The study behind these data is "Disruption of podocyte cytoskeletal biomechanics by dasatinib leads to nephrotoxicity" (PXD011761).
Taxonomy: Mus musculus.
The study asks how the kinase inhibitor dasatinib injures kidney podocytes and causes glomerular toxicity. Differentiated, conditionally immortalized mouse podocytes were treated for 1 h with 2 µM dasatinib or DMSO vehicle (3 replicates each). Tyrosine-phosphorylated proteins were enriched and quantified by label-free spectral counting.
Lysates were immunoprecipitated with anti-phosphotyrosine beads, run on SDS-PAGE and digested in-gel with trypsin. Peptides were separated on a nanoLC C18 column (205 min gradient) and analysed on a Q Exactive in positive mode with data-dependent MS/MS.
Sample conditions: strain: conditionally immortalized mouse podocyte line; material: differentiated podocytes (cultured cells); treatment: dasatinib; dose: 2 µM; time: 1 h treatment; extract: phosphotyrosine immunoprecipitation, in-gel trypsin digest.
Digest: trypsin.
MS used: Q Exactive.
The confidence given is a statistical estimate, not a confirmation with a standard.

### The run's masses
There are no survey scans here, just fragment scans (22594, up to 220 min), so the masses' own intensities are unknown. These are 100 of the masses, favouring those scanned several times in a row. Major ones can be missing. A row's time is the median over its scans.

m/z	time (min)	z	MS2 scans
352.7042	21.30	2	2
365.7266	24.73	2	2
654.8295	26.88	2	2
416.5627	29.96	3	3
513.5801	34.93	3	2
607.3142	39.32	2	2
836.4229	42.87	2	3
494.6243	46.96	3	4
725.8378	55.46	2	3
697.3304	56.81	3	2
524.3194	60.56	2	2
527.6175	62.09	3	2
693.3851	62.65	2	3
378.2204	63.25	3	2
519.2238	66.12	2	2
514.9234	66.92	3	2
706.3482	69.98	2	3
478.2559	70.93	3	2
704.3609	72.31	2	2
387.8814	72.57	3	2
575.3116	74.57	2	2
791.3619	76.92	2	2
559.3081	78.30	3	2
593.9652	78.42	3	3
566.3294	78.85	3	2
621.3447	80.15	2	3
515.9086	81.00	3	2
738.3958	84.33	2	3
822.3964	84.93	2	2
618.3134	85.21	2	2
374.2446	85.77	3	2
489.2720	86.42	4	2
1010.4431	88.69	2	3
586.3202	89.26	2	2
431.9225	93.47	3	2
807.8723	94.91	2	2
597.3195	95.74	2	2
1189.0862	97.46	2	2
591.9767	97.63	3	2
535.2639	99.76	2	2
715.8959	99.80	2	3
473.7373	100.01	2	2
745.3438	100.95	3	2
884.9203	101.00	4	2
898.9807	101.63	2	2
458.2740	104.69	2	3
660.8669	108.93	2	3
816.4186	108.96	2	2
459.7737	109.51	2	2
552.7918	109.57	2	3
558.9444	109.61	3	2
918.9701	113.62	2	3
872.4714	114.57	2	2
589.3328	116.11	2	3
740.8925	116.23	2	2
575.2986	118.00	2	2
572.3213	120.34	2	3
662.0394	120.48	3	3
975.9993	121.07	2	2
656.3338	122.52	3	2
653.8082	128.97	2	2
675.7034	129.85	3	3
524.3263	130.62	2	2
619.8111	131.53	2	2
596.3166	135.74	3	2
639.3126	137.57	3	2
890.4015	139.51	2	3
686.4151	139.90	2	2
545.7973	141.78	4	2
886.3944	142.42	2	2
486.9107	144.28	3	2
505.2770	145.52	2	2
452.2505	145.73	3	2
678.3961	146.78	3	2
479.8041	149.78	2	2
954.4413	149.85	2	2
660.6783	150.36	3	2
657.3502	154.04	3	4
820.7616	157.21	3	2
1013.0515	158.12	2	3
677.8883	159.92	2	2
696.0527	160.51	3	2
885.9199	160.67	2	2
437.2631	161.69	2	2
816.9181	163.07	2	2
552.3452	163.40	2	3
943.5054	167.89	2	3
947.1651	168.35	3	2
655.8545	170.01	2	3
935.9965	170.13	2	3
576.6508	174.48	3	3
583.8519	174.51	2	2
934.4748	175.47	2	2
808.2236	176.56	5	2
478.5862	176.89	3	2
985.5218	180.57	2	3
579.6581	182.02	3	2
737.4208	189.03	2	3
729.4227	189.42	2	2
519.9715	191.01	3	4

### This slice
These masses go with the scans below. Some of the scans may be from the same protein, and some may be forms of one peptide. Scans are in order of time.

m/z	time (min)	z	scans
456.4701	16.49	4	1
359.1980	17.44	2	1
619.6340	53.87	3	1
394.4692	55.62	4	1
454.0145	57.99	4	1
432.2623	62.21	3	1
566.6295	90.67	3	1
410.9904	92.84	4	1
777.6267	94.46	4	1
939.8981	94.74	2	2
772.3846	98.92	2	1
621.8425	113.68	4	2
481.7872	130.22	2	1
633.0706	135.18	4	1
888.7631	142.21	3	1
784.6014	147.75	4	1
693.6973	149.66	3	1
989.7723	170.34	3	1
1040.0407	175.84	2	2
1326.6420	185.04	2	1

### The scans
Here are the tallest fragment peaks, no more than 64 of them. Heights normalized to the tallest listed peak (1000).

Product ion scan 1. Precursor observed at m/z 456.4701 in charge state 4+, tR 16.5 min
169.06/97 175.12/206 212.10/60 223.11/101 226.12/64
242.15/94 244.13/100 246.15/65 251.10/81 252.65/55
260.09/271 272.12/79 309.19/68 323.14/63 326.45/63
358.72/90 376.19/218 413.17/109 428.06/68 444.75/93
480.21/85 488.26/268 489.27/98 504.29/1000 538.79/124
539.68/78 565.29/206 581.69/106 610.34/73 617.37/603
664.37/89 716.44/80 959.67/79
Best hit: EGADDKMTSGDVLSNRK (prob. 90%)
Protein: Golgi-resident adenosine 3',5'-bisphosphate 3'-phosphatase (Bpnt2, Q80V26)
Peak labels: 169.06 (b2-18), 244.13 (internal-DK), 252.65 (y4^2+), 260.09 (internal-SGD), 272.12 (internal-GDV), 309.19 (y5^2+), 358.72 (y6^2+), 444.75 (y8^2+), 488.26 (y9^2+), 504.29 (y4), 538.79 (y10^2+), 617.37 (y5), 716.44 (y6)

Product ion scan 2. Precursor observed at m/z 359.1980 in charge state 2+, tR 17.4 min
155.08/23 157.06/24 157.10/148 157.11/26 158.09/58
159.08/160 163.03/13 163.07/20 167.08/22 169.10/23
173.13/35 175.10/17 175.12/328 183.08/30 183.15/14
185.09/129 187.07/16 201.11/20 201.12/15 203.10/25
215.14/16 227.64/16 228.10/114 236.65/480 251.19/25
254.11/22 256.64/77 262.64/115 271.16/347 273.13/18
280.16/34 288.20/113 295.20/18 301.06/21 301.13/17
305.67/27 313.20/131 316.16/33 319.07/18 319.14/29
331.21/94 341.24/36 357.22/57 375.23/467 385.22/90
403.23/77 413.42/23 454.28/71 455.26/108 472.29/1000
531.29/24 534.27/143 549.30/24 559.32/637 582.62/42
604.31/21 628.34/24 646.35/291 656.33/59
Best hit: ASSPSLR (prob. 99%)
Protein: LIM domain and actin-binding protein 1 (Lima1, Q9ERG0)
Peak labels: 157.10 (internal-SP-28), 157.11 (y1-18), 158.09 (y1-17), 159.08 (b2), 167.08 (internal-SP-18), 173.13 (internal-SL-28), 175.12 (y1), 185.09 (internal-SP), 201.12 (internal-SL), 227.64 (y4-18^2+), 228.10 (b3-18), 236.65 (y4^2+), 271.16 (y5-18^2+), 280.16 (y5^2+), 288.20 (y2), 357.22 (y3-18), 375.23 (y3), 454.28 (y4-18), 455.26 (y4-17), 472.29 (y4), 559.32 (y5), 628.34 (y6-18), 646.35 (y6)

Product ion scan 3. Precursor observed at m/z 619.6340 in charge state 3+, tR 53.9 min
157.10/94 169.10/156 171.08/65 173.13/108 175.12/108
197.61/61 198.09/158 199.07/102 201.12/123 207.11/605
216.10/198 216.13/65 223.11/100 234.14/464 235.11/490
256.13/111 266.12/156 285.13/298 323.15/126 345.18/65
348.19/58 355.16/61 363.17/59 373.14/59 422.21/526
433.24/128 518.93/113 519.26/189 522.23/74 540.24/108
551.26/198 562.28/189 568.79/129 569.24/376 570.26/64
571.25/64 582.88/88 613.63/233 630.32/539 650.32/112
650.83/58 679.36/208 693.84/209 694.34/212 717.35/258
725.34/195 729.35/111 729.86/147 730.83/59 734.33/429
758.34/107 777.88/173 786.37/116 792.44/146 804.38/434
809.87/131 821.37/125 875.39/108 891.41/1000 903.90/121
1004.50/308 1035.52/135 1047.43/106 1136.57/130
Best hit: QSSPASYTNELKTSESK (prob. 99%)
Protein: LIM domain and actin-binding protein 1 (Lima1, Q9ERG0)
Peak labels: 198.09 (b2-18), 199.07 (b2-17), 216.10 (b2), 216.13 (y2-18), 234.14 (y2), 256.13 (internal-SPA), 345.18 (y3-18), 518.93 (y14^3+), 519.26 (y14^3+ 13C), 540.24 (b6-18), 551.26 (y5), 568.79 (y10^2+), 613.63 (p-18^3+), 650.32 (y11^2+), 679.36 (y6), 693.84 (y12^2+), 694.34 (y12^2+ 13C), 729.35 (y13^2+), 729.86 (y13^2+ 13C), 777.88 (y14^2+), 792.44 (y7), 1035.52 (y9), 1047.43 (b10-18), 1136.57 (y10)
Probably co-isolated: SFISSSPSSPSR (2+, m/z 619.80): 175.12 (y1), 235.11 (b2), 348.19 (b3), 630.32 (y6), 717.35 (y7), 804.38 (y8), 891.41 (y9), 1004.50 (y10)

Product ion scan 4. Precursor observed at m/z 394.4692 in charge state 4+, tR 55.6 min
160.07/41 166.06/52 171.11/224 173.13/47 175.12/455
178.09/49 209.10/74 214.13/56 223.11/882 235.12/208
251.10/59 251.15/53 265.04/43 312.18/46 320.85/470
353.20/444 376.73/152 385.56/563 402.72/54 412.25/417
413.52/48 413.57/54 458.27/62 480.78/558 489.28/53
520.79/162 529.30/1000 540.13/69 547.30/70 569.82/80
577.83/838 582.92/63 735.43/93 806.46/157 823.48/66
Best hit: GLSYPPHAGPGPLRR (prob. 99%)
Protein: LEM domain-containing protein 2 (Lemd2, Q6DVA0)
Peak labels: 171.11 (b2), 175.12 (y1), 209.10 (internal-HA), 223.11 (internal-SY-28), 235.12 (internal-PH), 251.10 (internal-SY), 320.85 (y9^3+), 353.20 (y10^3+), 376.73 (y7^2+), 385.56 (y11^3+), 412.25 (y8^2+), 480.78 (y9^2+), 520.79 (y10-17^2+), 529.30 (y10^2+), 577.83 (y11^2+), 735.43 (y7-17), 806.46 (y8-17), 823.48 (y8)

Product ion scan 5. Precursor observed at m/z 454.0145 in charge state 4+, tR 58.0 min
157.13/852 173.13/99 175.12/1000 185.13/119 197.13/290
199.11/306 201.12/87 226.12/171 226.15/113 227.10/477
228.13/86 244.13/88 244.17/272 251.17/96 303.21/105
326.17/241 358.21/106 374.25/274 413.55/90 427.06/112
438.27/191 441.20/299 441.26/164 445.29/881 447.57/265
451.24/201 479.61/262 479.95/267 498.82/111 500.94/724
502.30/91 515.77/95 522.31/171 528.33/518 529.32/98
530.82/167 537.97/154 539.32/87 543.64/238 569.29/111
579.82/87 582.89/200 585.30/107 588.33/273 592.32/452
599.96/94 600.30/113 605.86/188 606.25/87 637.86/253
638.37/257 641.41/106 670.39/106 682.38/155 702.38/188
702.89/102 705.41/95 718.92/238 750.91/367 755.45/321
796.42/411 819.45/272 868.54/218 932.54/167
Best hit: ALKPEVDKLNIM[Oxidation]AAKR (prob. 99%)
Protein: Catenin alpha-1 (Ctnna1, P26231)
Peak labels: 157.13 (a2), 175.12 (y1), 185.13 (b2), 197.13 (b4-17^2+), 199.11 (internal-PE-28), 226.15 (internal-KP), 227.10 (internal-PE), 228.13 (internal-LN), 244.13 (internal-DK), 303.21 (y2), 326.17 (internal-PEV), 374.25 (y3), 441.20 (internal-PEVD), 441.26 (b8^2+), 445.29 (y4), 498.82 (y9-64^2+), 500.94 (y13^3+), 522.31 (y9-17^2+), 530.82 (y9^2+), 539.32 (b5), 543.64 (y14^3+), 569.29 (internal-PEVDK), 579.82 (y10-17^2+), 588.33 (y10^2+), 592.32 (y5), 605.86 (y11-64^2+), 637.86 (y11^2+), 638.37 (y11^2+ 13C), 670.39 (y12-64^2+), 682.38 (internal-PEVDKL), 702.38 (y12^2+), 705.41 (y6), 718.92 (y13-64^2+), 750.91 (y13^2+), 755.45 (y7-64), 819.45 (y7), 868.54 (y8-64), 932.54 (y8)

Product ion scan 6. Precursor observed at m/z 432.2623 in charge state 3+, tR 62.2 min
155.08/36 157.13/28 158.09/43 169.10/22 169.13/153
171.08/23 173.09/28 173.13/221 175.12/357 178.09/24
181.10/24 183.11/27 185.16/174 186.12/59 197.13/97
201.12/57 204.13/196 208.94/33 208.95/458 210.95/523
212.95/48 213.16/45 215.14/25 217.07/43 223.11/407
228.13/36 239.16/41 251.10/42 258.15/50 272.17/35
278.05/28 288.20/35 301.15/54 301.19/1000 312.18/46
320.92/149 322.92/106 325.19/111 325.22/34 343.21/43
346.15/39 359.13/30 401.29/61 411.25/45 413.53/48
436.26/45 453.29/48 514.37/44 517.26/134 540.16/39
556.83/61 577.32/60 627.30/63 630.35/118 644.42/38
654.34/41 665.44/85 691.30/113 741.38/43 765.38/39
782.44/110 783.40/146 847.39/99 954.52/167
Best hit: VLKPVQLTDPGK (prob. 99%)
Protein: RNA 3'-terminal phosphate cyclase-like protein (Rcl1, Q9JJT0)
Peak labels: 185.16 (a2), 186.12 (y2-18), 204.13 (y2), 213.16 (b2), 301.19 (y3), 325.19 (internal-PVQ), 325.22 (internal-KPV), 517.26 (y5), 630.35 (y6), 654.34 (internal-PVQLTD), 665.44 (b6), 741.38 (y7-17), 954.52 (y9)

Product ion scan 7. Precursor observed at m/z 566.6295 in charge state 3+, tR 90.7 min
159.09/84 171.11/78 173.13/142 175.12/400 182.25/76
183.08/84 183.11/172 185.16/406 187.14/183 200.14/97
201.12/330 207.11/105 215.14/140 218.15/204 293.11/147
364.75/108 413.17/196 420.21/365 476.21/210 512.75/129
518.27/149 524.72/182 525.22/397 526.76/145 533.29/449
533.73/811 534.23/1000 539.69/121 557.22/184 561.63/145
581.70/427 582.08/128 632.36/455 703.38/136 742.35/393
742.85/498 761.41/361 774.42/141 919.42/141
Best hit: FKQVAEAYEVLSDAK (prob. 99%)
Protein: DnaJ homolog subfamily B member 6 (Dnajb6, O54946)
Peak labels: 200.14 (y2-18), 201.12 (y2-17), 218.15 (y2), 420.21 (y4), 533.29 (y5), 632.36 (y6), 703.38 (b6), 761.41 (y7), 774.42 (b7)

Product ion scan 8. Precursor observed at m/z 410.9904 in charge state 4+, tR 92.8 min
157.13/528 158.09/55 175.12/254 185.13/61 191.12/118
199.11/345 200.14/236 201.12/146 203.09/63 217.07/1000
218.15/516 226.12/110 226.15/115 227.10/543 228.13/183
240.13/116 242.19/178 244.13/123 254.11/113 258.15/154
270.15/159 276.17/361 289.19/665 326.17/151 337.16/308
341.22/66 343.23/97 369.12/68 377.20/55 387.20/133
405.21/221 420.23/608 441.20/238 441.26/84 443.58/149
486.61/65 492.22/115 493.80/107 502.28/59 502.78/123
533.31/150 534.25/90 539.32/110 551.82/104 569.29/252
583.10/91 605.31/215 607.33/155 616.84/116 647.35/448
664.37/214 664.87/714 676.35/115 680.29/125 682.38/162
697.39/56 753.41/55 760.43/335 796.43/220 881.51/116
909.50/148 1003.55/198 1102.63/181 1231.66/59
Relative to scan 5, this peptide measures about 172.10 Da lighter. The peaks in common include scan 5's b2, b5 and b8^2+. Moved by the same mass, divided by the ion's charge: scan 5's y5 to 420.23 (y4 here), y6 to 533.31 (y5 here), y7 to 647.35 (y6 here), y8 to 760.43 (y7 here), y10^2+ to 502.28 (y9^2+ here).
Best hit: ALKPEVDKLNIMAAK (prob. 99%)
Protein: Catenin alpha-1 (Ctnna1, P26231)
Peak labels: 157.13 (a2), 185.13 (b2), 199.11 (internal-PE-28), 200.14 (y2-18), 201.12 (y2-17), 203.09 (internal-MA), 218.15 (y2), 226.15 (internal-KP), 227.10 (internal-PE), 228.13 (internal-LN), 242.19 (internal-LK), 244.13 (internal-DK), 289.19 (y3), 326.17 (internal-PEV), 341.22 (internal-LNI), 420.23 (y4), 441.20 (internal-PEVD), 441.26 (b8^2+), 443.58 (y12^3+), 502.28 (y9^2+), 533.31 (y5), 539.32 (b5), 551.82 (y10^2+), 569.29 (internal-PEVDK), 607.33 (y11-18^2+), 647.35 (y6), 664.87 (y12^2+), 682.38 (internal-PEVDKL), 753.41 (b7), 760.43 (y7), 881.51 (b8), 1003.55 (y9), 1102.63 (y10), 1231.66 (y11)

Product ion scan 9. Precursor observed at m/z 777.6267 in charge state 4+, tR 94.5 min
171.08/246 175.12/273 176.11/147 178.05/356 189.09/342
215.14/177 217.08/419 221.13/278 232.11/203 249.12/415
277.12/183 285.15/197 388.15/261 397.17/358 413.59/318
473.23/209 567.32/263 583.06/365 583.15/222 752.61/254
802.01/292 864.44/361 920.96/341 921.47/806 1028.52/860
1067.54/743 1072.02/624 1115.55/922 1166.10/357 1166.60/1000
Best hit: SENGLEFTSSGSANTETTKVNGSLETKYR (prob. 90%)
Protein: Non-selective voltage-gated ion channel VDAC1 (Vdac1, Q60932)
Peak labels: 175.12 (y1), 189.09 (a2), 217.08 (b2), 221.13 (internal-FT-28), 249.12 (internal-FT), 277.12 (internal-EF), 285.15 (internal-NGL), 388.15 (b4), 567.32 (y4), 920.96 (y16^2+), 1028.52 (y19^2+), 1067.54 (y9), 1115.55 (y21^2+)

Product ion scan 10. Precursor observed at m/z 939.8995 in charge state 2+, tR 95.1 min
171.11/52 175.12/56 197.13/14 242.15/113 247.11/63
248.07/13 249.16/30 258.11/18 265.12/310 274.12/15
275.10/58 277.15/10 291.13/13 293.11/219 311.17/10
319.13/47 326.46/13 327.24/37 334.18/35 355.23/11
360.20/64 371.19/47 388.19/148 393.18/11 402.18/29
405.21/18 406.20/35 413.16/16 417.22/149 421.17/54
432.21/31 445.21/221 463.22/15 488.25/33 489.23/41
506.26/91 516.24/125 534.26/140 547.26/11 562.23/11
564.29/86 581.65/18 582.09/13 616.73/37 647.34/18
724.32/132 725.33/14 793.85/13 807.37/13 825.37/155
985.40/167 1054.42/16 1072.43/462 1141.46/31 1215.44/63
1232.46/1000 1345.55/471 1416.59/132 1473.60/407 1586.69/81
Best hit: EYLGAIC[Carbamidomethyl]SC[Carbamidomethyl]TC[Carbamidomethyl]FGGQR (prob. 99%)
Protein: Fibronectin (Fn1, P11276)
Peak labels: 171.11 (internal-LG), 175.12 (y1), 242.15 (internal-LGA), 248.07 (internal-C[Carbamidomethyl]S), 249.16 (internal-YL-28), 265.12 (a2), 274.12 (internal-IC[Carbamidomethyl]), 275.10 (b2-18), 277.15 (internal-YL), 293.11 (b2), 334.18 (internal-YLG), 355.23 (internal-LGAI), 360.20 (y3), 388.19 (b3-18), 402.18 (internal-GAIC[Carbamidomethyl]), 405.21 (internal-YLGA), 406.20 (b3), 417.22 (y4), 445.21 (b4-18), 463.22 (b4), 506.26 (a5), 516.24 (b5-18), 534.26 (b5), 547.26 (y5-17), 564.29 (y5), 616.73 (y10^2+), 647.34 (b6), 724.32 (y6), 793.85 (y14^2+), 807.37 (b7), 825.37 (y7), 985.40 (y8), 1072.43 (y9), 1215.44 (y10-17), 1232.46 (y10), 1345.55 (y11), 1416.59 (y12), 1473.60 (y13), 1586.69 (y14)

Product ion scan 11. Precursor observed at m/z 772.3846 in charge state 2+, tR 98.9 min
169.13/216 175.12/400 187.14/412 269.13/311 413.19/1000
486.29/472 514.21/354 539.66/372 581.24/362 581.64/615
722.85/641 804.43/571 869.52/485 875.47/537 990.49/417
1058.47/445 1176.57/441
Best hit: VPGNWDAPMTSAGLK (prob. 90%)
Protein: DnaJ homolog subfamily B member 6 (Dnajb6, O54946)
Peak labels: 169.13 (a2), 269.13 (internal-PGN), 722.85 (y14^2+), 804.43 (y8), 875.47 (y9), 990.49 (y10), 1176.57 (y11)

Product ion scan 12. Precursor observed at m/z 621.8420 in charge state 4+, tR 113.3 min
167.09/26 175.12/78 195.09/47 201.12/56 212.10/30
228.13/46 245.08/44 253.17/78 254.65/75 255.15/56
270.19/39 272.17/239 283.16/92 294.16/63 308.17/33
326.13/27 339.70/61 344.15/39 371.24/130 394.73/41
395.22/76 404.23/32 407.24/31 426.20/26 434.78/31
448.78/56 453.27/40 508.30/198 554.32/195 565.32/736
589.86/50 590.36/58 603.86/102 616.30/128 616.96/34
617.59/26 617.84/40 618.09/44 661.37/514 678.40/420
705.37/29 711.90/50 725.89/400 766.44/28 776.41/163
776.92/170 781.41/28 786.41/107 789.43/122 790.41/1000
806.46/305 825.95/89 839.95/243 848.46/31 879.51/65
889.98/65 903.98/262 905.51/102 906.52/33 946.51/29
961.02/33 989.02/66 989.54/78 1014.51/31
Best hit: LRPRPYLPNVDEEVQIGHVPR (prob. 99%)
Protein: Fibronectin (Fn1, P11276)
Peak labels: 167.09 (internal-GH-28), 175.12 (y1), 195.09 (internal-GH), 212.10 (internal-PN), 228.13 (internal-VQ), 245.08 (internal-DE), 253.17 (b2-17), 254.65 (y4^2+), 255.15 (y2-17), 270.19 (b2), 272.17 (y2), 283.16 (y5^2+), 294.16 (internal-GHV), 308.17 (internal-IGH), 326.13 (internal-VDE-18), 339.70 (y6^2+), 344.15 (internal-VDE), 371.24 (y3), 395.22 (y7-17^2+), 407.24 (internal-IGHV), 426.20 (internal-PNVD), 448.78 (b7^2+), 453.27 (y8^2+), 508.30 (y4), 554.32 (b9^2+), 565.32 (y5), 603.86 (b10^2+), 617.59 (p-17^4+), 617.84 (p-17^4+ 13C), 618.09 (p-17^4+ 13C2), 661.37 (b11^2+), 678.40 (y6), 705.37 (b18^3+), 725.89 (b12^2+), 766.44 (b6-17), 781.41 (b13-18^2+), 789.43 (y7-17), 790.41 (b13^2+), 806.46 (y7), 839.95 (b14^2+), 879.51 (b7-17), 903.98 (b15^2+)

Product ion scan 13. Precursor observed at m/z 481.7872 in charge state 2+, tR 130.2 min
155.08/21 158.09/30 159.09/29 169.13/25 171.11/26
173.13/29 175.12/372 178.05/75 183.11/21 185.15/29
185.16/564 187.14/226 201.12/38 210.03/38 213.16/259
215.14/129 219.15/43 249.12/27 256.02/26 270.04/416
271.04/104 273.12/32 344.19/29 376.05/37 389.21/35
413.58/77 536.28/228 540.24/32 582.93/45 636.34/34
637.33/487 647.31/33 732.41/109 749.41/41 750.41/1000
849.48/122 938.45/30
Best hit: LVLTFVDR (prob. 99%)
Protein: Cartilage intermediate layer protein 1 (Cilp, Q66K08)
Peak labels: 158.09 (y1-17), 175.12 (y1), 185.16 (a2), 187.14 (internal-LT-28), 213.16 (b2), 215.14 (internal-LT), 249.12 (internal-TF), 273.12 (y2-17), 389.21 (y3), 536.28 (y4), 637.33 (y5), 732.41 (y6-18), 750.41 (y6), 849.48 (y7)

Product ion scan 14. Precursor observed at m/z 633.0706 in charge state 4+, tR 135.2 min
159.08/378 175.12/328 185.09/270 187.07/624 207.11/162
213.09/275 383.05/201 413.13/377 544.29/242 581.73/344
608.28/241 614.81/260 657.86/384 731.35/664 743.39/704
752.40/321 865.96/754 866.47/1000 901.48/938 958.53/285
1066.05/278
Best hit: GEDPSELATTVDKVVC[Carbamidomethyl]LESARPR (prob. 90%)
Protein: LEM domain-containing protein 2 (Lemd2, Q6DVA0)
Peak labels: 159.08 (a2), 175.12 (y1), 185.09 (internal-PS), 187.07 (b2), 544.29 (y9^2+), 657.86 (y11^2+), 743.39 (y20^3+), 865.96 (y15^2+), 901.48 (y16^2+), 1066.05 (y19^2+)

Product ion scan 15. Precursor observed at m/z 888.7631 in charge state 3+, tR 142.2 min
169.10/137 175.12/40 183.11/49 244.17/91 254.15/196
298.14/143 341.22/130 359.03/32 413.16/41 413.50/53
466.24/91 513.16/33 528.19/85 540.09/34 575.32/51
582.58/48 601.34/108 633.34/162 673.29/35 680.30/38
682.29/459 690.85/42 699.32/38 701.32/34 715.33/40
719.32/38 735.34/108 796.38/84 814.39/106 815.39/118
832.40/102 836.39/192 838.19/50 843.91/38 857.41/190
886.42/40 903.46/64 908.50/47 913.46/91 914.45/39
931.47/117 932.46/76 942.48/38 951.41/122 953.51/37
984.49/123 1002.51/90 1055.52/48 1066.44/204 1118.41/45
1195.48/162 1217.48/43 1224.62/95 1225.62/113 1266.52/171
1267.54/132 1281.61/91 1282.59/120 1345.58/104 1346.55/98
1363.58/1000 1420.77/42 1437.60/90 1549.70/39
Best hit: VSTTENSLVALSVPAEDDTC[Carbamidomethyl]NSQVK (prob. 99%)
Protein: LIM domain and actin-binding protein 1 (Lima1, Q9ERG0)
Peak labels: 169.10 (b2-18), 298.14 (internal-PAE), 413.16 (internal-PAED), 528.19 (internal-PAEDD), 575.32 (y5), 673.29 (y12-18^2+), 682.29 (y12^2+), 719.32 (b7), 735.34 (y6), 814.39 (b8-18), 832.40 (b8), 836.39 (y7), 913.46 (b9-18), 914.45 (b9-17), 931.47 (b9), 951.41 (y8), 984.49 (b10-18), 1002.51 (b10), 1066.44 (y9), 1195.48 (y10), 1266.52 (y11), 1345.58 (y12-18), 1346.55 (y12-17), 1363.58 (y12)

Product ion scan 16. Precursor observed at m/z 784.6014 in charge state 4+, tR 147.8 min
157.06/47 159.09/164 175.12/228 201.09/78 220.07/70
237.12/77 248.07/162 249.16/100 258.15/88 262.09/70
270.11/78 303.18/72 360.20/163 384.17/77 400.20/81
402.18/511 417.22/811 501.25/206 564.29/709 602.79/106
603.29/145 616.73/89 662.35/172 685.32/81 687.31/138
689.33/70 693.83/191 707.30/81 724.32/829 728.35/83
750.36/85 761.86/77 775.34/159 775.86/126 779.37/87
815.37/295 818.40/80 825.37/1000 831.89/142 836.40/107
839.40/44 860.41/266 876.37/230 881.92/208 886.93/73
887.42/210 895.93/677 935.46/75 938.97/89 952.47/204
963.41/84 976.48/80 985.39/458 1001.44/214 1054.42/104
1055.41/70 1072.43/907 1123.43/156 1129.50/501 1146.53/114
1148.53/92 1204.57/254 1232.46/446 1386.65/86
Relative to scan 10, the neutral mass is about 1256.59 Da heavier. Recurring here: scan 10's y4, y5, y6, y7, y8, y9, y10 and y10^2+.
Best hit: TYHVGEQWQKEYLGAIC[Carbamidomethyl]SC[Carbamidomethyl]TC[Carbamidomethyl]FGGQR (prob. 99%)
Protein: Fibronectin (Fn1, P11276)
Peak labels: 159.09 (imm(W)), 175.12 (y1), 220.07 (internal-C[Carbamidomethyl]S-28), 237.12 (a2), 248.07 (internal-C[Carbamidomethyl]S), 258.15 (internal-KE), 262.09 (internal-C[Carbamidomethyl]T), 303.18 (y2), 360.20 (y3), 384.17 (b3-18), 400.20 (y4-17), 402.18 (b3), 417.22 (y4), 501.25 (b4), 564.29 (y5), 616.73 (y10^2+), 685.32 (b11-17^2+), 687.31 (b6), 693.83 (b11^2+), 724.32 (y6), 815.37 (b7), 825.37 (y7), 831.89 (b13^2+), 860.41 (b14^2+), 886.93 (b15-18^2+), 887.42 (b15-17^2+), 895.93 (b15^2+), 952.47 (b16^2+), 985.39 (y8), 1001.44 (b8), 1054.42 (y9-18), 1055.41 (y9-17), 1072.43 (y9), 1129.50 (b9), 1232.46 (y10), 1386.65 (b11)

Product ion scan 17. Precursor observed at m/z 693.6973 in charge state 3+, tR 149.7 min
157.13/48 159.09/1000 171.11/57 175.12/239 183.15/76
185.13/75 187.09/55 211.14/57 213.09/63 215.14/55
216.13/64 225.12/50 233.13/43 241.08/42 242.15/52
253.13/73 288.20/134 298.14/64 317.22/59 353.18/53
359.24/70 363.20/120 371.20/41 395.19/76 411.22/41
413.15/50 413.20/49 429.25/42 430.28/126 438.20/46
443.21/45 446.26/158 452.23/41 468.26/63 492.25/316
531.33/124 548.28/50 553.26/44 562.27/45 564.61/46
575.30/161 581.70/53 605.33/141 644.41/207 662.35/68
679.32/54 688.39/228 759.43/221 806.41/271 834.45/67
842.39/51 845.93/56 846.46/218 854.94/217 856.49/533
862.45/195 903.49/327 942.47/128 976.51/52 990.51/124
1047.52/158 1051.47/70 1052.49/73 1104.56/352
Best hit: IAWPPPAELGGSGSALEEGIK (prob. 99%)
Protein: LIM domain and actin-binding protein 1 (Lima1, Q9ERG0)
Peak labels: 157.13 (a2), 159.09 (imm(W)), 171.11 (internal-LG), 185.13 (b2), 298.14 (internal-PAE), 317.22 (y3), 363.20 (internal-PPPA), 371.20 (b3), 395.19 (internal-PPAE), 443.21 (internal-ALEE), 446.26 (y4), 452.23 (internal-AWPP), 468.26 (b4), 492.25 (internal-PPPAE), 575.30 (y5), 605.33 (internal-PPPAEL), 662.35 (b6), 688.39 (y6), 759.43 (y7), 806.41 (y17^2+), 834.45 (a8), 845.93 (y18-18^2+), 846.46 (y8), 854.94 (y18^2+), 862.45 (b8), 903.49 (y9), 990.51 (y10), 1047.52 (y11), 1104.56 (y12)

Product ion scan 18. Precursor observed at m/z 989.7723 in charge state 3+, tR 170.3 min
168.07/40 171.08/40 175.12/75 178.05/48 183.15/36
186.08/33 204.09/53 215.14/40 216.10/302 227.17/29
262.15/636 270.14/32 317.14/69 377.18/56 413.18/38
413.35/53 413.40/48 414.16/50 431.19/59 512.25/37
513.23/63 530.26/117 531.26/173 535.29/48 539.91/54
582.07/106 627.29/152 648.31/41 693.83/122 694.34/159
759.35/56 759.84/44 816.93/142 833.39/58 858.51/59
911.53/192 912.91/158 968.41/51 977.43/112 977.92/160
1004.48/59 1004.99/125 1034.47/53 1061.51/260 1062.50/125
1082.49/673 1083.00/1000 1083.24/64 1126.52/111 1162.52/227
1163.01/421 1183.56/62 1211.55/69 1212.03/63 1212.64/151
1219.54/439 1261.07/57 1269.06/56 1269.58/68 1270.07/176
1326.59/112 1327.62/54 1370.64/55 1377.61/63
Best hit: TNTNVNC[Carbamidomethyl]PIEC[Carbamidomethyl]FMPLDVQADRDDSR (prob. 99%)
Protein: Fibronectin (Fn1, P11276)
Peak labels: 175.12 (y1), 216.10 (b2), 262.15 (y2), 317.14 (b3), 377.18 (y3), 413.18 (b4-18), 414.16 (b4-17), 431.19 (b4), 512.25 (b5-18), 513.23 (b5-17), 530.26 (b5), 531.26 (y9^2+), 648.31 (y5), 693.83 (y12^2+), 694.34 (y12^2+ 13C), 759.35 (y13^2+), 912.91 (y15^2+), 968.41 (y16-18^2+), 977.43 (y16^2+), 1061.51 (y9), 1082.49 (y18^2+), 1083.00 (y18^2+ 13C), 1162.52 (y19^2+), 1163.01 (y19^2+ 13C), 1219.54 (y20^2+), 1269.06 (y21^2+)

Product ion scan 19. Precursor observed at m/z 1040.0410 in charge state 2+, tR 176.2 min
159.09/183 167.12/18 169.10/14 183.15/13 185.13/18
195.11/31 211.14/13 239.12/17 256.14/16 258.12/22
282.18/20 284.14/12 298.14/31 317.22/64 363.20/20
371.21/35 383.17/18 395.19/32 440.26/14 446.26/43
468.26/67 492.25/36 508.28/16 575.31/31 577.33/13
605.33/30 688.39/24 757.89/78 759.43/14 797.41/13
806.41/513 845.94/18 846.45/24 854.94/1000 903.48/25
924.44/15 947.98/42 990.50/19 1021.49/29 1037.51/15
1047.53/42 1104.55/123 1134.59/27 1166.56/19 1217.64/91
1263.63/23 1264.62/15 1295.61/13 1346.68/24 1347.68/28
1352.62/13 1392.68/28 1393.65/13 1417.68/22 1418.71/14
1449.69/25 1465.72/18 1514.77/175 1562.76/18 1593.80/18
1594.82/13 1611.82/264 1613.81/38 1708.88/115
The same neutral mass as scan 17, at another charge, but 27 min later. Recurring here: that scan's y7, y8, y9, y10, y11, y12, y17^2+ and y18^2+.
Best hit: IAWPPPAELGGSGSALEEGIK (prob. 99%)
Protein: LIM domain and actin-binding protein 1 (Lima1, Q9ERG0)
Peak labels: 159.09 (imm(W)), 167.12 (b2-18), 169.10 (internal-PA), 185.13 (b2), 195.11 (internal-PP), 256.14 (internal-WP-28), 258.12 (internal-AW), 284.14 (internal-WP), 298.14 (internal-PAE), 317.22 (y3), 363.20 (internal-PPPA), 371.21 (b3), 395.19 (internal-PPAE), 440.26 (a4), 446.26 (y4), 468.26 (b4), 492.25 (internal-PPPAE), 508.28 (internal-PPAEL), 575.31 (y5), 605.33 (internal-PPPAEL), 688.39 (y6), 757.89 (y16^2+), 759.43 (y7), 797.41 (y17-18^2+), 806.41 (y17^2+), 845.94 (y18-18^2+), 846.45 (y8), 854.94 (y18^2+), 903.48 (y9), 947.98 (y19^2+), 990.50 (y10), 1047.53 (y11), 1104.55 (y12), 1217.64 (y13), 1346.68 (y14), 1347.68 (y14 13C), 1514.77 (y16), 1593.80 (y17-18), 1611.82 (y17), 1708.88 (y18)

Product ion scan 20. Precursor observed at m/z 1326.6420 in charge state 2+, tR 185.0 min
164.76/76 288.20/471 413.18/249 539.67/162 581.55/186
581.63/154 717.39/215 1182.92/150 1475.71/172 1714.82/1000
Best hit: FSLFGLGSEPAAGEAEVASDGGTVDLR (prob. 60%)
Protein: Golgi-resident adenosine 3',5'-bisphosphate 3'-phosphatase (Bpnt2, Q80V26), if the peptide is right
Peak labels: 288.20 (y2), 717.39 (y7), 1475.71 (y15), 1714.82 (y18)

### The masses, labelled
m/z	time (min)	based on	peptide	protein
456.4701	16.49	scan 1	EGADDKMTSGDVLSNRK	Bpnt2
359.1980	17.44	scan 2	ASSPSLR	Lima1
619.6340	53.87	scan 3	QSSPASYTNELKTSESK	Lima1
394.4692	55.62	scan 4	GLSYPPHAGPGPLRR	Lemd2
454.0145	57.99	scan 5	ALKPEVDKLNIM[Oxidation]AAKR	Ctnna1
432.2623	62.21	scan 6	VLKPVQLTDPGK	Rcl1
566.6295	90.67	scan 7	FKQVAEAYEVLSDAK	Dnajb6
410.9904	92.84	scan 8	ALKPEVDKLNIMAAK	Ctnna1
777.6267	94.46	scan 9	SENGLEFTSSGSANTETTKVNGSLETKYR	Vdac1
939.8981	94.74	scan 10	EYLGAIC[Carbamidomethyl]SC[Carbamidomethyl]TC[Carbamidomethyl]FGGQR	Fn1
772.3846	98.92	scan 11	VPGNWDAPMTSAGLK	Dnajb6
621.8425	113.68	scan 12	LRPRPYLPNVDEEVQIGHVPR	Fn1
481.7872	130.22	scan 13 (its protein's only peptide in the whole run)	LVLTFVDR	Cilp (rests on one peptide)
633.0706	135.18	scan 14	GEDPSELATTVDKVVC[Carbamidomethyl]LESARPR	Lemd2
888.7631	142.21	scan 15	VSTTENSLVALSVPAEDDTC[Carbamidomethyl]NSQVK	Lima1
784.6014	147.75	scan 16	TYHVGEQWQKEYLGAIC[Carbamidomethyl]SC[Carbamidomethyl]TC[Carbamidomethyl]FGGQR	Fn1
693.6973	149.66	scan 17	IAWPPPAELGGSGSALEEGIK	Lima1
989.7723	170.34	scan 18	TNTNVNC[Carbamidomethyl]PIEC[Carbamidomethyl]FMPLDVQADRDDSR	Fn1
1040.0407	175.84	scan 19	IAWPPPAELGGSGSALEEGIK	Lima1
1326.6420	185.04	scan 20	FSLFGLGSEPAAGEAEVASDGGTVDLR (uncertain)	Bpnt2, if the peptide is right

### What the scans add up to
- Scans 2, 3, 15, 17 and 19: 4 peptides of LIM domain and actin-binding protein 1 (Lima1, Q9ERG0). These scans cover residues 281-297, 323-347, 528-548 and 605-611 of its 753 residues.
- Scans 4 and 14: 2 peptides of LEM domain-containing protein 2 (Lemd2, Q6DVA0). These scans cover residues 128-142 and 348-370 of its 511 residues.
- Scans 5 and 8: 2 peptides of Catenin alpha-1 (Ctnna1, P26231). These scans cover residues 179-194 of its 906 residues.
- Scans 7 and 11: 2 peptides of DnaJ homolog subfamily B member 6 (Dnajb6, O54946). These scans cover residues 46-60 and 327-341 of its 365 residues.
- Scans 10, 12, 16 and 18: 4 peptides of Fibronectin (Fn1, P11276). These scans cover residues 2161-2181, 2391-2416 and 2452-2476 of its 2477 residues.